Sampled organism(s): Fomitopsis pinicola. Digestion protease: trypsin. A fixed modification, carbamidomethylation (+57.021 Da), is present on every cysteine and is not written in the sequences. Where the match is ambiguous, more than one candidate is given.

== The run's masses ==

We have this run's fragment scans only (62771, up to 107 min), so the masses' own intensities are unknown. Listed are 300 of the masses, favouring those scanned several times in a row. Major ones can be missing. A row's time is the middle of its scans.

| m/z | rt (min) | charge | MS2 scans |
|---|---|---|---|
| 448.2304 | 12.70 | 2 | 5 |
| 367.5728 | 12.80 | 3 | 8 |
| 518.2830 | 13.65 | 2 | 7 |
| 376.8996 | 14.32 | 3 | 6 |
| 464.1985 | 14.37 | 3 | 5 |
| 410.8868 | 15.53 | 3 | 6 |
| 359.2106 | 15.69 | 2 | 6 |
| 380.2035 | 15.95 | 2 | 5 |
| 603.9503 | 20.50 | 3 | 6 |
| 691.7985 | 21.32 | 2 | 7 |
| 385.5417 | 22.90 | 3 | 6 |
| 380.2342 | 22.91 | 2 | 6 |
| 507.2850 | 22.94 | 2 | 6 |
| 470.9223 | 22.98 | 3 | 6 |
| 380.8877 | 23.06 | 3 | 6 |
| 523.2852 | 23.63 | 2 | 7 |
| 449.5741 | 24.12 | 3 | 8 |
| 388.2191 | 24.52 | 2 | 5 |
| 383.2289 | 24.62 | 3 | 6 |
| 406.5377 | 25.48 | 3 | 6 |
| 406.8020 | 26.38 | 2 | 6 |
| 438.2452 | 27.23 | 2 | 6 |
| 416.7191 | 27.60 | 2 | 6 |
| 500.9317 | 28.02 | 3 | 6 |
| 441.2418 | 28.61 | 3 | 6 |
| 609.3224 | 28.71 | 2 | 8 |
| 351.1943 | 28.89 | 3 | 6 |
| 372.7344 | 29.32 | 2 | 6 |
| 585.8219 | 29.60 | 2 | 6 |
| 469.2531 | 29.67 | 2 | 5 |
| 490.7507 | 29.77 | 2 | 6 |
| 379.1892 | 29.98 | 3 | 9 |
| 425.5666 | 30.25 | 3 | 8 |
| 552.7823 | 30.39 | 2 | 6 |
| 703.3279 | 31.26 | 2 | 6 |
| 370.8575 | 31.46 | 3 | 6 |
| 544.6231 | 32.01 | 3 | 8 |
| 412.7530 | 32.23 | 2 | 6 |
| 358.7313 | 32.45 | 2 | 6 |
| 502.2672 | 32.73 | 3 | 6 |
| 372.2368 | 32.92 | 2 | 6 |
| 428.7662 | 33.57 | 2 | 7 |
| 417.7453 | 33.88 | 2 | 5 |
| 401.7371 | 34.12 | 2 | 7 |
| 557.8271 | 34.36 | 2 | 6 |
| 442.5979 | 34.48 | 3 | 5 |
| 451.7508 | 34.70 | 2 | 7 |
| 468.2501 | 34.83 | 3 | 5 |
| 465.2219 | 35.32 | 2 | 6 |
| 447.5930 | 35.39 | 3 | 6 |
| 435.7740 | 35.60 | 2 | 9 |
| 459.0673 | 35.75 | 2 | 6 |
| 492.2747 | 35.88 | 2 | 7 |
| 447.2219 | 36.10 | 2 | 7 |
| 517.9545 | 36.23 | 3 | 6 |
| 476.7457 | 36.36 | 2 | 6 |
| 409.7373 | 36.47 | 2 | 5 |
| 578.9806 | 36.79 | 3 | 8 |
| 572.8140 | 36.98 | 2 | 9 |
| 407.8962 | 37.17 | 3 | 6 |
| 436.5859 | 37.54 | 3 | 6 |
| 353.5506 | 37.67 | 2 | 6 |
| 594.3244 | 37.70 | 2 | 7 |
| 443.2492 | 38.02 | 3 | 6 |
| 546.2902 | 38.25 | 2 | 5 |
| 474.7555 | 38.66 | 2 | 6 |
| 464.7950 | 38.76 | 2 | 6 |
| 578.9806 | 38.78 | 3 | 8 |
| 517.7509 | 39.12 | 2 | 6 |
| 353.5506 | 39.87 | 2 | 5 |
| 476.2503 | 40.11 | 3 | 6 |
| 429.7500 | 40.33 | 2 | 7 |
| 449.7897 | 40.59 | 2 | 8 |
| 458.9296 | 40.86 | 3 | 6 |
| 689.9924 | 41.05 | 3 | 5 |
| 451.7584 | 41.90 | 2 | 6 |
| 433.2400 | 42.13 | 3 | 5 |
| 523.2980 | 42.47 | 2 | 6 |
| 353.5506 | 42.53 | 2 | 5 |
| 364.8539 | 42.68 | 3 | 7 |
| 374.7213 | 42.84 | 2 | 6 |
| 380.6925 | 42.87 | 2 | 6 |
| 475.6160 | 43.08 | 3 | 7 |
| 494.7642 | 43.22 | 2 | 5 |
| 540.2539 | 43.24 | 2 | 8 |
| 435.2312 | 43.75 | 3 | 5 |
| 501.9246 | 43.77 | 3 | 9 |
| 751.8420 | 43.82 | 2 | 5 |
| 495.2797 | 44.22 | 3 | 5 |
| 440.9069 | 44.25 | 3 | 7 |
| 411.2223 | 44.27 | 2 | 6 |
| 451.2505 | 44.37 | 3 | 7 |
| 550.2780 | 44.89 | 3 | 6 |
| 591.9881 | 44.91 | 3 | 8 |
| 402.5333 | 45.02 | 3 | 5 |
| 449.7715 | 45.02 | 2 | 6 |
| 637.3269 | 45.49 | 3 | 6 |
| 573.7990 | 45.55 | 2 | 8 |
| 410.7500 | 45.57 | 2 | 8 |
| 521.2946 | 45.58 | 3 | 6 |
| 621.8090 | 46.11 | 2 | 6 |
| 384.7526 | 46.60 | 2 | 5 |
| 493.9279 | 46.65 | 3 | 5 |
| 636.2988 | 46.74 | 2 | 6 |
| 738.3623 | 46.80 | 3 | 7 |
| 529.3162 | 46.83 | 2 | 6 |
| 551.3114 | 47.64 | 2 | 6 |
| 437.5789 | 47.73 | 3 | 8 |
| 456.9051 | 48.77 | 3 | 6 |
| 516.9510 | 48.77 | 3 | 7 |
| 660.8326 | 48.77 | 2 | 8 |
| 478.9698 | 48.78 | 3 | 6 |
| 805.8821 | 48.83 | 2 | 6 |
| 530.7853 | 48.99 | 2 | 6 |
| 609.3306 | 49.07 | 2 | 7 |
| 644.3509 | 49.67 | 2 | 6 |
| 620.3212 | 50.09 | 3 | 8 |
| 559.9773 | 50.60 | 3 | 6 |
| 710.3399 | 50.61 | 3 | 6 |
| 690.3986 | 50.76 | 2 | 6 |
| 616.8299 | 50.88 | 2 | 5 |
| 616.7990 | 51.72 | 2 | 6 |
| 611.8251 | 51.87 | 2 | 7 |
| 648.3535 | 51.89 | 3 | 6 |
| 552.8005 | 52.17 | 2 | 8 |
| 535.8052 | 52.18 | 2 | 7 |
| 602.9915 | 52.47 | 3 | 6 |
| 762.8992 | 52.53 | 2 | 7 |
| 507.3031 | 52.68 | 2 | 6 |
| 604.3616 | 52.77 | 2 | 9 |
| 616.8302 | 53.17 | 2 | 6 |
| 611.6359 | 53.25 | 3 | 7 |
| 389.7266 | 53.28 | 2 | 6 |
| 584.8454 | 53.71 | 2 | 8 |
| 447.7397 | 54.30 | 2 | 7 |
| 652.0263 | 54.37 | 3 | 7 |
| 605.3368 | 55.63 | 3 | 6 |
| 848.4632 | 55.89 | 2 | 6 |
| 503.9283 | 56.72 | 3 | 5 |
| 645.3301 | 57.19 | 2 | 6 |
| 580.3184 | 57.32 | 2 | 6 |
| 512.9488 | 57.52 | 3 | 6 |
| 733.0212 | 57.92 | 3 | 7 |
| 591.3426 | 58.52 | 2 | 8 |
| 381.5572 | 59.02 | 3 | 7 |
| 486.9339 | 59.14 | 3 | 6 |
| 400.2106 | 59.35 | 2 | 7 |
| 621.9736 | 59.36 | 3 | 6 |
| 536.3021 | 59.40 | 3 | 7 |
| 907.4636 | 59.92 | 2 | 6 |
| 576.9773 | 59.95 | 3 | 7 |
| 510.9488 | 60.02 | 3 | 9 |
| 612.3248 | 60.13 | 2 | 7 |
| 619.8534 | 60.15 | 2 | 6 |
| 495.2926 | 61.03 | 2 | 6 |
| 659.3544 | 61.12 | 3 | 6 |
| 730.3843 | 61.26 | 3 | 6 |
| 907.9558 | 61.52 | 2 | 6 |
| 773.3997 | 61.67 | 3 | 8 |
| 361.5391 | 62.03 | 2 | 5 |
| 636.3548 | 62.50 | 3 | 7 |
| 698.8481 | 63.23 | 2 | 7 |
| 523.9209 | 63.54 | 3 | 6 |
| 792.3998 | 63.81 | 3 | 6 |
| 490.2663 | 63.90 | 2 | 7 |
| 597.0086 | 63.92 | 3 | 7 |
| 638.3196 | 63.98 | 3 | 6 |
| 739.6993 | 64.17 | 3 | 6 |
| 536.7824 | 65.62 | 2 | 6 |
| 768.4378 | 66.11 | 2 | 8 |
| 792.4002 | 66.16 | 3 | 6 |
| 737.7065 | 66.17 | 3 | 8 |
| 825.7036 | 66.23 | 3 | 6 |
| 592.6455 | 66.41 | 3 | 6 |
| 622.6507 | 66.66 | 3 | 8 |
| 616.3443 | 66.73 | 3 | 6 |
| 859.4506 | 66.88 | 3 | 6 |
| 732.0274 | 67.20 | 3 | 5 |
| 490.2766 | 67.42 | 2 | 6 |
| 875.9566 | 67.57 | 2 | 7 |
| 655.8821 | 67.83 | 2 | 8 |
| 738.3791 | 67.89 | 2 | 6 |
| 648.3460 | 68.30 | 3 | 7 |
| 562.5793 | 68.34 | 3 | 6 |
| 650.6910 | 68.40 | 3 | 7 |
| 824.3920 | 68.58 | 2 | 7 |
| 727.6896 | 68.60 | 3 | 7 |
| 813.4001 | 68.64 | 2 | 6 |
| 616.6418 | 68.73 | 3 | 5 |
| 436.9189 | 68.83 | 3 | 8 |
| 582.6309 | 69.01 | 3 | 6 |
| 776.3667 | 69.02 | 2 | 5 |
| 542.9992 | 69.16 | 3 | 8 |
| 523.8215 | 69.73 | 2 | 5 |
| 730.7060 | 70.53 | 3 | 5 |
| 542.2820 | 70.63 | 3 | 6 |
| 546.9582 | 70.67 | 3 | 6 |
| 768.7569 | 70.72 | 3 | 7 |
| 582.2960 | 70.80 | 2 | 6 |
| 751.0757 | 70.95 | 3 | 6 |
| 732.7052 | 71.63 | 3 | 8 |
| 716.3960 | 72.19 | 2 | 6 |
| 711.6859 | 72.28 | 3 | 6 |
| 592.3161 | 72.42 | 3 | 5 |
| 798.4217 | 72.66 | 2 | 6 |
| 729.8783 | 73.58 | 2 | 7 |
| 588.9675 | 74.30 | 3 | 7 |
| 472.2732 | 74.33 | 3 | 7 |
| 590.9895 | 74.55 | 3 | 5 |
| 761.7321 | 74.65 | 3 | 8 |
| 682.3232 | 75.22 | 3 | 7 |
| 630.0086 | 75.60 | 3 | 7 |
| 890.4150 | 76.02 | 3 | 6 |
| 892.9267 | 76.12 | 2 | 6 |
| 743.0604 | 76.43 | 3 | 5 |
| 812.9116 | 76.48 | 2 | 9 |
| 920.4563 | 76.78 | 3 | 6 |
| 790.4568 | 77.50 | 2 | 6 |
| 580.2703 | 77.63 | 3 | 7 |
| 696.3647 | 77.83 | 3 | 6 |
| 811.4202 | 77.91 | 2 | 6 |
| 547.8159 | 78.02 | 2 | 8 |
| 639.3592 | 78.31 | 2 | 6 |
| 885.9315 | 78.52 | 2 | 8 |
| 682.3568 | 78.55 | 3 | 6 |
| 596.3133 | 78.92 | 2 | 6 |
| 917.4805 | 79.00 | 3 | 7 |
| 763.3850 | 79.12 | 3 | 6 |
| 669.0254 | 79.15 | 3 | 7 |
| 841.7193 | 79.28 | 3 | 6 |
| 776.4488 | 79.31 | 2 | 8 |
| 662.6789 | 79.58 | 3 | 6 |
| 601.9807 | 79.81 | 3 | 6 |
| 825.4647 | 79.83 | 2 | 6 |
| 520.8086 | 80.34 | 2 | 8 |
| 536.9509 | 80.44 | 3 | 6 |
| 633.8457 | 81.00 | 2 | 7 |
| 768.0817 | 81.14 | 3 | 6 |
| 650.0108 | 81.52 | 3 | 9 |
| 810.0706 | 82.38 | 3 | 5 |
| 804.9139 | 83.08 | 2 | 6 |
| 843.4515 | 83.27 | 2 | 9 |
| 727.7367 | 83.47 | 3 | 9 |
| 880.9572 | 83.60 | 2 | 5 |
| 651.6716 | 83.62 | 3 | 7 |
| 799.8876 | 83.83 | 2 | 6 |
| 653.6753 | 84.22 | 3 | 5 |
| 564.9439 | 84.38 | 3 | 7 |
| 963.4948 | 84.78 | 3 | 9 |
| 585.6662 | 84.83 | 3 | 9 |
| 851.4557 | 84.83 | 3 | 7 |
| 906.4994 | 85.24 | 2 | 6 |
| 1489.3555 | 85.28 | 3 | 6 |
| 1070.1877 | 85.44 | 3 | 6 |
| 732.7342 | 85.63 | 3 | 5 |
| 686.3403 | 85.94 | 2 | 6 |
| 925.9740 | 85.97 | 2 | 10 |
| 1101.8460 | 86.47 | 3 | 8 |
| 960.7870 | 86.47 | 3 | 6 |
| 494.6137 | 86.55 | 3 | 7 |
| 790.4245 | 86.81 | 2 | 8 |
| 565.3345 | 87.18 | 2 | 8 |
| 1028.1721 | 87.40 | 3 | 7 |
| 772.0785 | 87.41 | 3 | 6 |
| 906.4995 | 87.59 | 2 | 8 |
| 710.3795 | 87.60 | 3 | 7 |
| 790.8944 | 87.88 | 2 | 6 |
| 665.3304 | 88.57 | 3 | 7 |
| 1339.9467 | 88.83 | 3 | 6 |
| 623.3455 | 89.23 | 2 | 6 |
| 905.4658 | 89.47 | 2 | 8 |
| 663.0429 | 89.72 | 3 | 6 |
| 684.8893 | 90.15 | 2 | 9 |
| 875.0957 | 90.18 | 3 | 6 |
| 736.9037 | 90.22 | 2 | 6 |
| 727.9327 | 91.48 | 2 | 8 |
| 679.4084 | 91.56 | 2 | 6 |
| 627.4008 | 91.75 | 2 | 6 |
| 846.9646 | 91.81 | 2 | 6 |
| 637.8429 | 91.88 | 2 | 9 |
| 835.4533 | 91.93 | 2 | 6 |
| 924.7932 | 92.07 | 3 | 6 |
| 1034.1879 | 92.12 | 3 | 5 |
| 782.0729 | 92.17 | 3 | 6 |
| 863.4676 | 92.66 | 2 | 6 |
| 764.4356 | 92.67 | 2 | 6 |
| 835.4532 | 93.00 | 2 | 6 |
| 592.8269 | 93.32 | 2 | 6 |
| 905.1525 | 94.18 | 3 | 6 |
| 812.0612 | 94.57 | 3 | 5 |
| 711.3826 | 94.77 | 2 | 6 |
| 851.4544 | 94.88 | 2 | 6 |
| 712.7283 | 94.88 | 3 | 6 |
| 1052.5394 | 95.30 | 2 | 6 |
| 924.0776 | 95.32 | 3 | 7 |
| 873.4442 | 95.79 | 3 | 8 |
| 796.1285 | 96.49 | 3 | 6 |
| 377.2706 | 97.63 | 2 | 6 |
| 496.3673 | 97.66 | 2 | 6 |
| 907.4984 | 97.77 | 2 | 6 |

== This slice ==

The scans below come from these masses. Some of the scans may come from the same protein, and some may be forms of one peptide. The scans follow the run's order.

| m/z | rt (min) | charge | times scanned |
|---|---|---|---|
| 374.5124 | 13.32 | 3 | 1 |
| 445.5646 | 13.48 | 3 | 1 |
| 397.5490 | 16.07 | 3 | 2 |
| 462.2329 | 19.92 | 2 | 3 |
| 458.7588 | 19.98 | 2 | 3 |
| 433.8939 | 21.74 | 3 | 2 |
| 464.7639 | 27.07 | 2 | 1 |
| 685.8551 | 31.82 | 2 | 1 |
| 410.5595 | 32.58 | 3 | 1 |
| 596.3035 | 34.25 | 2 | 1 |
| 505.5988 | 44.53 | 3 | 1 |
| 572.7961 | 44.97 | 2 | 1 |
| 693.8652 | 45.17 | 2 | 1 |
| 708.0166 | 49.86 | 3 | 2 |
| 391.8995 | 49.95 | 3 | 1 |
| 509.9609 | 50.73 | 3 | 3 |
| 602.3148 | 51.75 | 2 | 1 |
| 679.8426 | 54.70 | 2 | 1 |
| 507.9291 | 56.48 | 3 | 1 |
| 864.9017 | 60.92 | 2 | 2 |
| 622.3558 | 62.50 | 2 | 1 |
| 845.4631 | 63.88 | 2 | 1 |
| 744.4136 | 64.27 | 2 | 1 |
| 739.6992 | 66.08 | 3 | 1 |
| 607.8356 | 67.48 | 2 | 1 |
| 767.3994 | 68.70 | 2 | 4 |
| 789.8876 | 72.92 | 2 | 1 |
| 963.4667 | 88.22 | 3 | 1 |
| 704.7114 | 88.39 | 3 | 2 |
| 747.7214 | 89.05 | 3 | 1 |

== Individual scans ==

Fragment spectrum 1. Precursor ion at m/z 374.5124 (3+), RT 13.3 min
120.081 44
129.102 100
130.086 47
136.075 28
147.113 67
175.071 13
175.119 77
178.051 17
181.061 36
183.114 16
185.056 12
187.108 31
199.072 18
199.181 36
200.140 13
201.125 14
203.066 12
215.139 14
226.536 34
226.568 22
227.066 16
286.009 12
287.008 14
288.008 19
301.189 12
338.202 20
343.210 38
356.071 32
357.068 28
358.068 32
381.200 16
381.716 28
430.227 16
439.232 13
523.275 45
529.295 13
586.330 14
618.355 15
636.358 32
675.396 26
Suggested sequence: EDDSGFRPAK
Confidence: 90%
Alternative assignments: -
From: phenylalanine--tRNA ligase (FOMPIDRAFT_1026494, S8DIW0, Fomitopsis schrenkii)
Fragment annotation: 120.081 [immonium F], 129.102 [y1-H2O], 130.086 [y1-NH3], 147.113 [y1], 200.140 [y2-H2O], 201.125 [y2-NH3], 227.066 [b2-H2O], 338.202 [y6++], 381.716 [y7++], 430.227 [y8-H2O++], 439.232 [y8++], 675.396 [y6]

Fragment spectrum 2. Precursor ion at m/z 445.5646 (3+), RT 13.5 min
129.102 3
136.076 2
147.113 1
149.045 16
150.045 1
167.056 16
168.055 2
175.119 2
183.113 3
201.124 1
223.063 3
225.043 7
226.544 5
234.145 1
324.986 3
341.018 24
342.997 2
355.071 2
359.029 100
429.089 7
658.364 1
Suggested sequence: EVDSTGTLKAGEK
Confidence: 60%
Alternative assignments: something unlisted (confidence 40%)
From: phenylalanine--tRNA ligase (FOMPIDRAFT_1026494, S8DIW0, Fomitopsis schrenkii), if the peptide is right
Fragment annotation: 129.102 [y1-H2O], 147.113 [y1], 201.124 [a2]

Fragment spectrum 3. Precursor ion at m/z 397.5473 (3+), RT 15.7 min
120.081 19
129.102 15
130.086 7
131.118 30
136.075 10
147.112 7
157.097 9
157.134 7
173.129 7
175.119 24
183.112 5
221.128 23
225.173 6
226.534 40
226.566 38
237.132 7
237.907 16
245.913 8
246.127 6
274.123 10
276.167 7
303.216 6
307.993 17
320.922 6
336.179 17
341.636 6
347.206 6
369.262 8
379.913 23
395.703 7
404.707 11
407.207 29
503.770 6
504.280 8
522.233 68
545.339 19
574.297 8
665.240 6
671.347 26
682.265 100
Suggested sequence: SPVVHPGDVQR
Confidence: 99%
Alternative assignments: -
From: RNA-dependent RNA polymerase (FOMPIDRAFT_1129619, S8F561, Fomitopsis schrenkii)
Fragment annotation: 157.097 [a2], 175.119 [y1], 336.179 [y6++], 395.703 [y7-H2O++], 404.707 [y7++], 503.770 [y9++], 574.297 [y5], 671.347 [y6]

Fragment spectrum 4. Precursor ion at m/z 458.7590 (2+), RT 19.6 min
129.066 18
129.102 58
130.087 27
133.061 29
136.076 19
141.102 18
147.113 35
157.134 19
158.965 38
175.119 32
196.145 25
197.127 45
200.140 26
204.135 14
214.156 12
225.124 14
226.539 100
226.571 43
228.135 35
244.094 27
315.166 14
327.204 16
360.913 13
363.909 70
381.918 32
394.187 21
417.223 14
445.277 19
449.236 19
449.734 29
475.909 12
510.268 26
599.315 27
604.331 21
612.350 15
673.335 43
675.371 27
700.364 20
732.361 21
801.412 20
Suggested sequence: QITELQGK
Confidence: 90%
Alternative assignments: -
From: Nonmuscle myosin heavy chain b (DAEQUDRAFT_732373, A0A165LNU6, Daedalea quercina)
Fragment annotation: 129.102 [y1-H2O], 130.087 [y1-NH3], 147.113 [y1], 204.135 [y2], 214.156 [a2], 225.124 [b2-NH3], 315.166 [y3-NH3], 445.277 [y4], 675.371 [y6]

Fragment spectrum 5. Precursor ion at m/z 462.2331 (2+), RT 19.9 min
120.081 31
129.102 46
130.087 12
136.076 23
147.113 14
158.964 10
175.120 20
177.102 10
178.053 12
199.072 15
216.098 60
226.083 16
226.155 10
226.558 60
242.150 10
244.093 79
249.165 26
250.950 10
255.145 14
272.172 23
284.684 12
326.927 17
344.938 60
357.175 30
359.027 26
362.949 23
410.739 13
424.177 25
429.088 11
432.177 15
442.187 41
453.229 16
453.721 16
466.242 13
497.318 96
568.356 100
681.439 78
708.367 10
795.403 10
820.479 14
Suggested sequence: QSLEQYR
Confidence: 95%
Alternative assignments: -
From: Nonmuscle myosin heavy chain b (DAEQUDRAFT_732373, A0A165LNU6, Daedalea quercina)
Fragment annotation: 136.076 [immonium Y], 175.120 [y1], 199.072 [b2-NH3], 216.098 [b2], 453.229 [prec-H2O++], 453.721 [prec-NH3++], 466.242 [y3], 708.367 [y5], 795.403 [y6]

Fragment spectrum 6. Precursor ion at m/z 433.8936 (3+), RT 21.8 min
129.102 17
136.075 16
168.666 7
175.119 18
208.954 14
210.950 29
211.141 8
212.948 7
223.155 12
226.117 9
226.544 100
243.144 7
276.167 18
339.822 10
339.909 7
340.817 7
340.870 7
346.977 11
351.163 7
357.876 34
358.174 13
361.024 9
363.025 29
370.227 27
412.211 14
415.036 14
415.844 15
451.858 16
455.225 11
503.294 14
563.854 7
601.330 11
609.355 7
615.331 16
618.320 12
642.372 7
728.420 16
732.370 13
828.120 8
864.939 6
Suggested sequence: NKDPLNDNLTR
Confidence: 99%
Alternative assignments: -
From: Nonmuscle myosin heavy chain b (DAEQUDRAFT_732373, A0A165LNU6, Daedalea quercina)
Fragment annotation: 175.119 [y1], 226.117 [b2-NH3], 243.144 [b2], 276.167 [y2], 358.174 [b3], 455.225 [b4], 503.294 [y4], 618.320 [y5], 732.370 [y6]

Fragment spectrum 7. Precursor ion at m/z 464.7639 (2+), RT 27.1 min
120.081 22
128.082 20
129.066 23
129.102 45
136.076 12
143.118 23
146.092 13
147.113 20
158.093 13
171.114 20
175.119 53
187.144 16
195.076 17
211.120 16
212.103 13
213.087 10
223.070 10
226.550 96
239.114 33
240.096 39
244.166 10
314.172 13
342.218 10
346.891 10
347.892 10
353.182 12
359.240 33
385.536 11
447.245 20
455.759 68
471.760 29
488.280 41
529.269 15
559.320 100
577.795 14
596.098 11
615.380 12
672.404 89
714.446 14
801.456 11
Suggested sequence: QQLAELAR
Confidence: 99%
Alternative assignments: -
From: Nonmuscle myosin heavy chain b (DAEQUDRAFT_732373, A0A165LNU6, Daedalea quercina)
Fragment annotation: 158.093 [y1-NH3], 175.119 [y1], 239.114 [b2-H2O], 240.096 [b2-NH3], 314.172 [internal-LAE], 353.182 [b3-NH3], 359.240 [y3], 455.759 [prec-H2O++], 488.280 [y4], 559.320 [y5], 672.404 [y6]

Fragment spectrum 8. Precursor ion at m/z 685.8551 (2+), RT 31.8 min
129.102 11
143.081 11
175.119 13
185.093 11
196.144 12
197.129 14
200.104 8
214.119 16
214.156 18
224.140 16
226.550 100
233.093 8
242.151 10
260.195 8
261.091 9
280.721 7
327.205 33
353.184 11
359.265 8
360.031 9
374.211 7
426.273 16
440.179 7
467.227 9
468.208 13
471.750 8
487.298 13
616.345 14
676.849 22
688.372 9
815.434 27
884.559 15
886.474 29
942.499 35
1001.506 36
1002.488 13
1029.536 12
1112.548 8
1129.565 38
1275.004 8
Suggested sequence: QLQDAQAELQAR
Confidence: 99%
Alternative assignments: -
From: Nonmuscle myosin heavy chain b (DAEQUDRAFT_732373, A0A165LNU6, Daedalea quercina)
Fragment annotation: 175.119 [y1], 200.104 [internal-AQ], 214.156 [a2], 224.140 [b2-H2O], 242.151 [b2], 353.184 [b3-NH3], 374.211 [y3], 467.227 [b4-H2O], 468.208 [b4-NH3], 487.298 [y4], 616.345 [y5], 676.849 [prec-H2O++], 815.434 [y7], 886.474 [y8], 1001.506 [y9], 1112.548 [y10-NH3], 1129.565 [y10]

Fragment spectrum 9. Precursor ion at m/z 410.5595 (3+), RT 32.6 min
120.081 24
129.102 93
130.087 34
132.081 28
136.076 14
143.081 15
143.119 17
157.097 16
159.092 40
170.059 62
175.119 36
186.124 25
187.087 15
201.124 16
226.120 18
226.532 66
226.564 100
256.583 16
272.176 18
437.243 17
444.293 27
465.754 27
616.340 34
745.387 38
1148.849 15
Suggested sequence: WIGKEGDGLVR
Confidence: 99%
Alternative assignments: -
From: phenylalanine--tRNA ligase (FOMPIDRAFT_1026494, S8DIW0, Fomitopsis schrenkii)
Fragment annotation: 159.092 [immonium W], 175.119 [y1], 272.176 [a2], 437.243 [y8++], 444.293 [y4], 465.754 [y9++], 616.340 [y6], 745.387 [y7]

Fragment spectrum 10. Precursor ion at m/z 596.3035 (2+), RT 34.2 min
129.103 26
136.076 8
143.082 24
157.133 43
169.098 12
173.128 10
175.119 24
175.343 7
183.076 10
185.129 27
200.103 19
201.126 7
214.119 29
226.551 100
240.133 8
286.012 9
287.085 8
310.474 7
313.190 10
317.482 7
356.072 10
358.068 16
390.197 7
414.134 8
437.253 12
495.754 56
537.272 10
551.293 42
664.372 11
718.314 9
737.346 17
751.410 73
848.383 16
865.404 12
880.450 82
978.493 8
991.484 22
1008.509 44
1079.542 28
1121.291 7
Suggested sequence: AAALQAEFNEK
Confidence: 99%
Alternative assignments: -
From: Nonmuscle myosin heavy chain b (DAEQUDRAFT_732373, A0A165LNU6, Daedalea quercina)
Fragment annotation: 129.103 [y1-H2O], 143.082 [b2], 214.119 [b3], 390.197 [y3], 437.253 [b5-H2O], 537.272 [y4], 737.346 [y6], 848.383 [y7-NH3], 865.404 [y7], 978.493 [y8]
Apparently also in the isolation window: LAQESINYVR, 2+, precursor 596.82. Ions: 175.119 [y1], 185.129 [b2], 313.190 [b3], 551.293 [y4], 751.410 [y6], 880.450 [y7], 1008.509 [y8], 1079.542 [y9]

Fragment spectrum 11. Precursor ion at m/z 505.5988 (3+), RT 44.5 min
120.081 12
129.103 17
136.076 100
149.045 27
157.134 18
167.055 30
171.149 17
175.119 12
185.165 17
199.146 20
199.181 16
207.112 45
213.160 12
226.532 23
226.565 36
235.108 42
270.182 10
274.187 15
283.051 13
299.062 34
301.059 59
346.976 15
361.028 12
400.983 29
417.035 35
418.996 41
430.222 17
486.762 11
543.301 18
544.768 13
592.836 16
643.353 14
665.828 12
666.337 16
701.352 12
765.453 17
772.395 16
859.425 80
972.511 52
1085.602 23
Suggested sequence: LAELLEDEAEARR
Confidence: 90%
Alternative assignments: -
From: Nonmuscle myosin heavy chain b (DAEQUDRAFT_732373, A0A165LNU6, Daedalea quercina)
Fragment annotation: 157.134 [a2], 175.119 [y1], 544.768 [y9++], 665.828 [y11++], 701.352 [y12++]

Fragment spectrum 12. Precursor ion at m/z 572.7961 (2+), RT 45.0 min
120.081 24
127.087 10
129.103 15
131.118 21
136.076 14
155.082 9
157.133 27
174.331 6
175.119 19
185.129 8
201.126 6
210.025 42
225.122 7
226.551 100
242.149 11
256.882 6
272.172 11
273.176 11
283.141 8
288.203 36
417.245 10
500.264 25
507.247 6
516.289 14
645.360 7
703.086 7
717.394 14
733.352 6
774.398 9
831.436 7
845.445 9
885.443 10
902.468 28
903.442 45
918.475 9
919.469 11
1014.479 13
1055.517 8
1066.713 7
Suggested sequence: LQEELDELR
Confidence: 99%
Alternative assignments: -
From: Nonmuscle myosin heavy chain b (DAEQUDRAFT_732373, A0A165LNU6, Daedalea quercina)
Fragment annotation: 175.119 [y1], 225.122 [b2-NH3], 242.149 [b2], 288.203 [y2], 417.245 [y3], 507.247 [y8-H2O++], 645.360 [y5], 774.398 [y6], 903.442 [y7], 1014.479 [y8-NH3]

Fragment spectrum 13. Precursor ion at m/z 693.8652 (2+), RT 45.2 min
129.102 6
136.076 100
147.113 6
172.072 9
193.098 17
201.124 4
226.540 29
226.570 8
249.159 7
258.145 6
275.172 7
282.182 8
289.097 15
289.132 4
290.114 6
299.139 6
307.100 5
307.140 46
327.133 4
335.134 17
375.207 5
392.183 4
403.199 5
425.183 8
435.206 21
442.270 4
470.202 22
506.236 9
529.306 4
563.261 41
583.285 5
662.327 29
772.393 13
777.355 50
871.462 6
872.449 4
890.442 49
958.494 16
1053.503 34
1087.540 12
Suggested sequence: VSLESVENSPAVR
Confidence: 90%
Alternative assignments: -
From: phenylalanine--tRNA ligase (FOMPIDRAFT_1026494, S8DIW0, Fomitopsis schrenkii)
Fragment annotation: 282.182 [b3-H2O], 529.306 [y5], 772.393 [y7], 871.462 [y8], 958.494 [y9], 1087.540 [y10]
Apparently also in the isolation window: GGGYYLDVGACQK, 2+, precursor 694.32. Ions: 147.113 [y1], 172.072 [b3], 275.172 [y2], 335.134 [b4], 506.236 [y4], 563.261 [y5], 662.327 [y6], 777.355 [y7], 890.442 [y8], 1053.503 [y9]

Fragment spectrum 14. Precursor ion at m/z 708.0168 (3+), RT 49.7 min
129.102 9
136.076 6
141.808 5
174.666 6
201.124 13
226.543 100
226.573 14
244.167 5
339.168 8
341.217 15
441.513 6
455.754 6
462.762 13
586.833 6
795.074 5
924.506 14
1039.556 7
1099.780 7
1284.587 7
Suggested sequence: EVQDTFYLSDPAESKAPPK
Confidence: 60%
Alternative assignments: something unlisted (confidence 40%)
From: phenylalanine--tRNA ligase (FOMPIDRAFT_1026494, S8DIW0, Fomitopsis schrenkii), if the peptide is right
Fragment annotation: 129.102 [y1-H2O], 136.076 [immonium Y], 201.124 [a2], 244.167 [y2], 339.168 [b3-H2O], 341.217 [y3], 462.762 [y9++], 924.506 [y9], 1039.556 [y10]

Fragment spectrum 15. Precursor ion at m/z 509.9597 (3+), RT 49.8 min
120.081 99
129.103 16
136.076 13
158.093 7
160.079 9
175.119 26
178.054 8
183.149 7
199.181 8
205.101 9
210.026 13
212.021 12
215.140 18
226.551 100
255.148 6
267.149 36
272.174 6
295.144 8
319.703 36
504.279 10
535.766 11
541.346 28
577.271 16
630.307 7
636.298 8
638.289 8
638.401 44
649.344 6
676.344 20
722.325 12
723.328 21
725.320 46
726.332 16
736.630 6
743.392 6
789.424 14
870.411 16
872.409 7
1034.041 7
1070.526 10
Suggested sequence: QRYEVLTPGVIPR
Confidence: 99%
Alternative assignments: -
From: Nonmuscle myosin heavy chain b (DAEQUDRAFT_732373, A0A165LNU6, Daedalea quercina)
Fragment annotation: 136.076 [immonium Y], 158.093 [y1-NH3], 175.119 [y1], 255.148 [y2-NH3], 272.174 [y2], 319.703 [y6++], 504.279 [prec-NH3+++], 541.346 [y5], 577.271 [b4], 638.401 [y6], 676.344 [b5], 789.424 [b6]

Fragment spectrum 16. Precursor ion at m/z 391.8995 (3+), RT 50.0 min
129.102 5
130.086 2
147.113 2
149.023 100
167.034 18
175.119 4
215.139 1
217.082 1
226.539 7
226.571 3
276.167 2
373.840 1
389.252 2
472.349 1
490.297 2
Suggested sequence: LKVDLDTLTR
Confidence: 90%
Alternative assignments: -
From: Nonmuscle myosin heavy chain b (DAEQUDRAFT_732373, A0A165LNU6, Daedalea quercina)
Fragment annotation: 175.119 [y1], 276.167 [y2], 389.252 [y3], 490.297 [y4]

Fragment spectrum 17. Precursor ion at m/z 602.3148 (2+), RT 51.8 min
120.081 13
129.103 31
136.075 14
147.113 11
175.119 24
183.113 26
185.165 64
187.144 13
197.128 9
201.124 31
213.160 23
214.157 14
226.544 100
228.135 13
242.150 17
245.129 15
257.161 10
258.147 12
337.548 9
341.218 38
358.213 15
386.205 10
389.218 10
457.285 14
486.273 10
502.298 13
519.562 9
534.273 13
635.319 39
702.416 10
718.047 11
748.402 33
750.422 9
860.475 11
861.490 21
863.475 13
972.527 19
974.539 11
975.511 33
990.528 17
Suggested sequence: EVDGTSLLVDR
Confidence: 99%
Alternative assignments: -
From: RNA-dependent RNA polymerase (FOMPIDRAFT_1129619, S8F561, Fomitopsis schrenkii)
Fragment annotation: 175.119 [y1], 201.124 [a2], 389.218 [y3], 502.298 [y4], 702.416 [y6], 860.475 [y8], 975.511 [y9]
Apparently also in the isolation window: IVQILTMQQK, 2+, precursor 601.35. Ions: 147.113 [y1], 213.160 [b2], 341.218 [b3], 534.273 [y4], 635.319 [y5], 748.402 [y6], 861.490 [y7]

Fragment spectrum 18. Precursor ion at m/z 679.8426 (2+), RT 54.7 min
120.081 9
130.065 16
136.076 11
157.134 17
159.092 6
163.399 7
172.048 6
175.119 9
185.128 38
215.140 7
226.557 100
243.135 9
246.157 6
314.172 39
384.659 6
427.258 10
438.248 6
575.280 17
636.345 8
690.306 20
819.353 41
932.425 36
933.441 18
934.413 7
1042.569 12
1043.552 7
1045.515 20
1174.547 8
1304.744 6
Suggested sequence: LAELLEDEAEAR
Confidence: 99%
Alternative assignments: -
From: Nonmuscle myosin heavy chain b (DAEQUDRAFT_732373, A0A165LNU6, Daedalea quercina)
Fragment annotation: 157.134 [a2], 175.119 [y1], 185.128 [b2], 215.140 [internal-EL-CO], 243.135 [internal-EL], 246.157 [y2], 314.172 [b3], 427.258 [b4], 575.280 [y5], 690.306 [y6], 819.353 [y7], 932.425 [y8], 1045.515 [y9], 1174.547 [y10]

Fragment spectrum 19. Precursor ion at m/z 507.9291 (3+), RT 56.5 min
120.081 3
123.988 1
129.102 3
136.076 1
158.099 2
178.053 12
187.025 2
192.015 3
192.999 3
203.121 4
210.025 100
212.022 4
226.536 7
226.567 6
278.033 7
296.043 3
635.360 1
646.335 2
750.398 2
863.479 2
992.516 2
Suggested sequence: MVDALELDKANFR
Confidence: 90%
Alternative assignments: -
From: Nonmuscle myosin heavy chain b (DAEQUDRAFT_732373, A0A165LNU6, Daedalea quercina)
Fragment annotation: 120.081 [immonium F], 203.121 [a2], 635.360 [y5], 646.335 [y11++], 750.398 [y6], 863.479 [y7], 992.516 [y8]

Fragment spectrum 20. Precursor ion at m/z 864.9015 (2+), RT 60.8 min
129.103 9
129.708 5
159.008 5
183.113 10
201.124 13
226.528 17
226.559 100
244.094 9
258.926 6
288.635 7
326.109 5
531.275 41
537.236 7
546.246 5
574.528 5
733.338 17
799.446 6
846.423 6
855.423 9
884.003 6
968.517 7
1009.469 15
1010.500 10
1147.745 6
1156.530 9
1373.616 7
Suggested sequence: EVQDTFYLSDPAESK
Confidence: 90%
Alternative assignments: -
From: phenylalanine--tRNA ligase (FOMPIDRAFT_1026494, S8DIW0, Fomitopsis schrenkii)
Fragment annotation: 129.103 [y1-H2O], 201.124 [a2], 531.275 [y5], 733.338 [y7], 846.423 [y8], 1009.469 [y9], 1156.530 [y10]

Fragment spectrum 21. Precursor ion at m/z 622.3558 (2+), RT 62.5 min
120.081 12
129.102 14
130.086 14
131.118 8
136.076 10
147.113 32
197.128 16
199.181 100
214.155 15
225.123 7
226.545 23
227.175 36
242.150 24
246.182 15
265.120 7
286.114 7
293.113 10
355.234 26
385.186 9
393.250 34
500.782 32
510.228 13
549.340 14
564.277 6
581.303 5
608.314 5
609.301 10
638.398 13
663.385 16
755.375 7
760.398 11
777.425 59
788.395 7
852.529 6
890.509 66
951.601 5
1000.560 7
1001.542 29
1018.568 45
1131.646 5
Suggested sequence: YEVLTPGVIPR
Confidence: 90%
Alternative assignments: -
From: Nonmuscle myosin heavy chain b (DAEQUDRAFT_732373, A0A165LNU6, Daedalea quercina)
Fragment annotation: 136.076 [immonium Y], 265.120 [a2], 293.113 [b2], 638.398 [y6], 852.529 [y8], 951.601 [y9]
Apparently also in the isolation window: LLQINNGVFVK, 2+, precursor 622.87. Ions: 147.113 [y1], 227.175 [b2], 246.182 [y2], 355.234 [b3], 393.250 [y3], 549.340 [y5], 663.385 [y6], 777.425 [y7], 890.509 [y8], 1018.568 [y9], 1131.646 [y10]

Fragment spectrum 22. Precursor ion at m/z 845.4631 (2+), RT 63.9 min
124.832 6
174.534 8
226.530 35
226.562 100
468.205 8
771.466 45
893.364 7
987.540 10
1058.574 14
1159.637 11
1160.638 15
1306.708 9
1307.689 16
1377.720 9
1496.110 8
Suggested sequence: IAQAFTATDPSVIVTR
Confidence: 90%
Alternative assignments: -
From: RNA-dependent RNA polymerase (FOMPIDRAFT_1129619, S8F561, Fomitopsis schrenkii)
Fragment annotation: 771.466 [y7], 987.540 [y9], 1058.574 [y10], 1159.637 [y11], 1160.638 [y11 isotope], 1306.708 [y12], 1377.720 [y13]

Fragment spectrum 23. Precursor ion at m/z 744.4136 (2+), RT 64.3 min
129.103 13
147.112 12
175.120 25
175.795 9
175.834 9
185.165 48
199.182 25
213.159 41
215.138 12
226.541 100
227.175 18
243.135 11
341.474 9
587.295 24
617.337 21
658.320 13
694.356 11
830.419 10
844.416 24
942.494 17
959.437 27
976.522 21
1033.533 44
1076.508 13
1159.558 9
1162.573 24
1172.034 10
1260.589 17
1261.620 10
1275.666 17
Suggested sequence: LVLEGPYVIQSNR
Confidence: 99%
Alternative assignments: -
From: RNA-dependent RNA polymerase (FOMPIDRAFT_1129619, S8F561, Fomitopsis schrenkii)
Fragment annotation: 175.120 [y1], 185.165 [a2], 213.159 [b2], 617.337 [y5], 976.522 [y8], 1033.533 [y9], 1162.573 [y10], 1275.666 [y11]

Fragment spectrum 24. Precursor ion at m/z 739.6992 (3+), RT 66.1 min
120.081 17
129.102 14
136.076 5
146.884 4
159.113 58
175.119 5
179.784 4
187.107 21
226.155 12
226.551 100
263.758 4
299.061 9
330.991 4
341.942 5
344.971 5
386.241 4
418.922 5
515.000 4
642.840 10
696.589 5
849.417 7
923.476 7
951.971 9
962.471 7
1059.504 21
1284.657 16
Suggested sequence: SVEGFLNADPKPSWNGEELK
Confidence: 90%
Alternative assignments: -
From: HTH La-type RNA-binding domain-containing protein (FOMPIDRAFT_1025484, S8DSP1, Fomitopsis schrenkii)
Fragment annotation: 120.081 [immonium F], 129.102 [y1-H2O], 159.113 [a2], 187.107 [b2], 226.155 [internal-PK], 642.840 [y11++], 849.417 [y15++], 962.471 [y8], 1059.504 [y9], 1284.657 [y11]

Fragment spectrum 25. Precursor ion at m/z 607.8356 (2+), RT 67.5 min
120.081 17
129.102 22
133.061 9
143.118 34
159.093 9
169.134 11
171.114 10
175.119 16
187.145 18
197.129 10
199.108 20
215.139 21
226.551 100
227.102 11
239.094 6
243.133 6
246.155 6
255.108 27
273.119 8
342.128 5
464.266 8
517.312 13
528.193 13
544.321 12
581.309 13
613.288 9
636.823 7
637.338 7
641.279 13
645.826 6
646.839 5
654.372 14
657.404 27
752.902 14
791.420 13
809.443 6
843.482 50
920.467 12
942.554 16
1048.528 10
Suggested sequence: NGTVWLANALR
Confidence: 99%
Alternative assignments: -
From: HTH La-type RNA-binding domain-containing protein (FOMPIDRAFT_1025484, S8DSP1, Fomitopsis schrenkii)
Fragment annotation: 159.093 [immonium W], 175.119 [y1], 255.108 [b3-H2O], 273.119 [b3], 544.321 [y5], 657.404 [y6], 843.482 [y7], 942.554 [y8]

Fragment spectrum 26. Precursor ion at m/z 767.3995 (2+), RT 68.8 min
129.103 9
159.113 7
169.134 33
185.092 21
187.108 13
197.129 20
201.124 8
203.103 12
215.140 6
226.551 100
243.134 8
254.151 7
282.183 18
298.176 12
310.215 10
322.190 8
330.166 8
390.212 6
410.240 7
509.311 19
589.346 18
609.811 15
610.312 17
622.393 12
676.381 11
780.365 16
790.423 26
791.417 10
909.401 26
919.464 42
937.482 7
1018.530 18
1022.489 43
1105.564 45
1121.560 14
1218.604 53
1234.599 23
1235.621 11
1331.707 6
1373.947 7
Relative to scan 13, the neutral mass is about 147.07 Da heavier. Shifted by that mass: scan 13's y5 to 676.381 (y6 here), y7 to 919.464 (y8 here), y8 to 1018.530 (y9 here), y9 to 1105.564 (y10 here), y10 to 1234.599 (y11 here).
Suggested sequence: VSLESVENSPAVRF
Confidence: 99%
Alternative assignments: -
From: phenylalanine--tRNA ligase (FOMPIDRAFT_1026494, S8DIW0, Fomitopsis schrenkii)
Fragment annotation: 159.113 [a2], 187.108 [b2], 282.183 [b3-H2O], 322.190 [y2], 330.166 [internal-SLE], 589.346 [y5], 676.381 [y6], 790.423 [y7], 919.464 [y8], 1018.530 [y9], 1105.564 [y10], 1234.599 [y11]
Apparently also in the isolation window: TTLPVLENEFSQR, 2+, precursor 767.40. Ions: 203.103 [b2], 390.212 [y3], 780.365 [y6], 909.401 [y7], 1022.489 [y8], 1121.560 [y9]

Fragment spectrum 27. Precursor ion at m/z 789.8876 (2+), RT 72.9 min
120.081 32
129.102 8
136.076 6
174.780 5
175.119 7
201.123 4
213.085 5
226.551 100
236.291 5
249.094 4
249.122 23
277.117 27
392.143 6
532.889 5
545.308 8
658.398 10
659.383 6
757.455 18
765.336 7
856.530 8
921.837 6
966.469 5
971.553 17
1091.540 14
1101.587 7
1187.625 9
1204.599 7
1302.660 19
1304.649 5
Suggested sequence: FEDSEDVVLQLER
Confidence: 99%
Alternative assignments: -
From: Nonmuscle myosin heavy chain b (DAEQUDRAFT_732373, A0A165LNU6, Daedalea quercina)
Fragment annotation: 120.081 [immonium F], 175.119 [y1], 249.122 [a2], 277.117 [b2], 392.143 [b3], 545.308 [y4], 658.398 [y5], 757.455 [y6], 856.530 [y7], 971.553 [y8], 1187.625 [y10], 1302.660 [y11]

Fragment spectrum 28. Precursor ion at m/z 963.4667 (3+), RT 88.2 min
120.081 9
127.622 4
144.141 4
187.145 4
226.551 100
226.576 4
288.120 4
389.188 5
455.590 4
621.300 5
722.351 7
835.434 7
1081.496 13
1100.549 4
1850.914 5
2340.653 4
Suggested sequence: ESAFSTSISKPETDLTIDMLTSNSWK
Confidence: 60%
Alternative assignments: something unlisted (confidence 40%)
From: phenylalanine--tRNA ligase (FOMPIDRAFT_1026494, S8DIW0, Fomitopsis schrenkii), if the peptide is right
Fragment annotation: 120.081 [immonium F], 288.120 [b3], 621.300 [y5], 722.351 [y6], 835.434 [y7], 1081.496 [y9], 1850.914 [y16]

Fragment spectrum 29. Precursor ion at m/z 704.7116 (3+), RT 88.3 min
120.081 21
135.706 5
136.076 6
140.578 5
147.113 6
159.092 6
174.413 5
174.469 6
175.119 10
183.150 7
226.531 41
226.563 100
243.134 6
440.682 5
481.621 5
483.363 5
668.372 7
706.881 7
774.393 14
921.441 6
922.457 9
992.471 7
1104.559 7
Suggested sequence: QILQANPILEAFGNAQTQR
Confidence: 90%
Alternative assignments: -
From: Nonmuscle myosin heavy chain b (DAEQUDRAFT_732373, A0A165LNU6, Daedalea quercina)
Fragment annotation: 120.081 [immonium F], 175.119 [y1], 668.372 [b6], 774.393 [y7], 921.441 [y8], 992.471 [y9]

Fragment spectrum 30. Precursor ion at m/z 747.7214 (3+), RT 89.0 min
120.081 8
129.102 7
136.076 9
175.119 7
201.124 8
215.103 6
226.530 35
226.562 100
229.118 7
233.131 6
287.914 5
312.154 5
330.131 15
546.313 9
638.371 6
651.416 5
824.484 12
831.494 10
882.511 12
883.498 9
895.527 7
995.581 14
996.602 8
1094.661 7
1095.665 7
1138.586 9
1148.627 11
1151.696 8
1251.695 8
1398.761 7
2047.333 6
Suggested sequence: VDDIADLTFLNEASVVHNLR
Confidence: 90%
Alternative assignments: -
From: Nonmuscle myosin heavy chain b (DAEQUDRAFT_732373, A0A165LNU6, Daedalea quercina)
Fragment annotation: 120.081 [immonium F], 175.119 [y1], 215.103 [b2], 330.131 [b3], 638.371 [y5], 824.484 [y7], 895.527 [y8], 1138.586 [y10], 1251.695 [y11], 1398.761 [y12]

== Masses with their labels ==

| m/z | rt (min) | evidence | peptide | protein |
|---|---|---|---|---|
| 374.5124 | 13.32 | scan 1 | EDDSGFRPAK | phenylalanine--tRNA ligase (S8DIW0) |
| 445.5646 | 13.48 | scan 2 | EVDSTGTLKAGEK (uncertain) | phenylalanine--tRNA ligase (S8DIW0), if the peptide is right |
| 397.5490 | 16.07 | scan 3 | SPVVHPGDVQR | RNA-dependent RNA polymerase (S8F561) |
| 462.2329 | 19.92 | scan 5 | QSLEQYR | Nonmuscle myosin heavy chain b (A0A165LNU6) |
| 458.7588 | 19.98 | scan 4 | QITELQGK | Nonmuscle myosin heavy chain b (A0A165LNU6) |
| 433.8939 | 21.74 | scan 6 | NKDPLNDNLTR | Nonmuscle myosin heavy chain b (A0A165LNU6) |
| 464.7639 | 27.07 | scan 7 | QQLAELAR | Nonmuscle myosin heavy chain b (A0A165LNU6) |
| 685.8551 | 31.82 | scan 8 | QLQDAQAELQAR | Nonmuscle myosin heavy chain b (A0A165LNU6) |
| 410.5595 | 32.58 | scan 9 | WIGKEGDGLVR | phenylalanine--tRNA ligase (S8DIW0) |
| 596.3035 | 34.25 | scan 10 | AAALQAEFNEK | Nonmuscle myosin heavy chain b (A0A165LNU6) |
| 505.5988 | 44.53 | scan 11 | LAELLEDEAEARR | Nonmuscle myosin heavy chain b (A0A165LNU6) |
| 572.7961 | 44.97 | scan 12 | LQEELDELR | Nonmuscle myosin heavy chain b (A0A165LNU6) |
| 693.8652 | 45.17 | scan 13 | VSLESVENSPAVR | phenylalanine--tRNA ligase (S8DIW0) |
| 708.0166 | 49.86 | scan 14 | EVQDTFYLSDPAESKAPPK (uncertain) | phenylalanine--tRNA ligase (S8DIW0), if the peptide is right |
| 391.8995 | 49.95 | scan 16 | LKVDLDTLTR | Nonmuscle myosin heavy chain b (A0A165LNU6) |
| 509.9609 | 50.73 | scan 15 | QRYEVLTPGVIPR | Nonmuscle myosin heavy chain b (A0A165LNU6) |
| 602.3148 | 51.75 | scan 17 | EVDGTSLLVDR | RNA-dependent RNA polymerase (S8F561) |
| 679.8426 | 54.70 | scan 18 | LAELLEDEAEAR | Nonmuscle myosin heavy chain b (A0A165LNU6) |
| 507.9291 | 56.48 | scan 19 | MVDALELDKANFR | Nonmuscle myosin heavy chain b (A0A165LNU6) |
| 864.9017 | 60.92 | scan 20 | EVQDTFYLSDPAESK | phenylalanine--tRNA ligase (S8DIW0) |
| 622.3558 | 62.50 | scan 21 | YEVLTPGVIPR | Nonmuscle myosin heavy chain b (A0A165LNU6) |
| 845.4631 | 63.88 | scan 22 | IAQAFTATDPSVIVTR | RNA-dependent RNA polymerase (S8F561) |
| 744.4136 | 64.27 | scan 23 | LVLEGPYVIQSNR | RNA-dependent RNA polymerase (S8F561) |
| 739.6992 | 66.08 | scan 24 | SVEGFLNADPKPSWNGEELK | HTH La-type RNA-binding domain-containing protein (S8DSP1) |
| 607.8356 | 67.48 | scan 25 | NGTVWLANALR | HTH La-type RNA-binding domain-containing protein (S8DSP1) |
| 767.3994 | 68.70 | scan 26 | VSLESVENSPAVRF | phenylalanine--tRNA ligase (S8DIW0) |
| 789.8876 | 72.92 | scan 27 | FEDSEDVVLQLER | Nonmuscle myosin heavy chain b (A0A165LNU6) |
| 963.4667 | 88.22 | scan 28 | ESAFSTSISKPETDLTIDMLTSNSWK (uncertain) | phenylalanine--tRNA ligase (S8DIW0), if the peptide is right |
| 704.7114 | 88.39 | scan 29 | QILQANPILEAFGNAQTQR | Nonmuscle myosin heavy chain b (A0A165LNU6) |
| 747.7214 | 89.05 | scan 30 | VDDIADLTFLNEASVVHNLR | Nonmuscle myosin heavy chain b (A0A165LNU6) |

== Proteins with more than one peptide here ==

- Scans 1, 9, 13, 20 and 26: 5 peptides of phenylalanine--tRNA ligase (FOMPIDRAFT_1026494, S8DIW0, Fomitopsis schrenkii). These scans cover residues 124-134, 279-293, 374-383 and 516-529 of its 529 residues. Scans 2, 14 and 28 may belong here too.
- Scans 3, 17, 22 and 23: 4 peptides of RNA-dependent RNA polymerase (FOMPIDRAFT_1129619, S8F561, Fomitopsis schrenkii). These scans cover residues 424-436, 466-476, 547-562 and 831-841 of its 1234 residues.
- Scans 4, 5, 6, 7, 8, 10, 11, 12, 15, 16, 18, 19, 21, 27, 29 and 30: 16 peptides of Nonmuscle myosin heavy chain b (DAEQUDRAFT_732373, A0A165LNU6, Daedalea quercina). These scans cover residues 15-25, 79-98, 253-271, 637-647, 763-775, 787-799, 1103-1110, 1146-1153, 1178-1186, 1238-1247, 1326-1338, 1431-1442, 1727-1733 and 1743-1755 of its 2340 residues.
- Scans 24 and 25: 2 peptides of HTH La-type RNA-binding domain-containing protein (FOMPIDRAFT_1025484, S8DSP1, Fomitopsis schrenkii). These scans cover residues 116-126 and 210-229 of its 515 residues.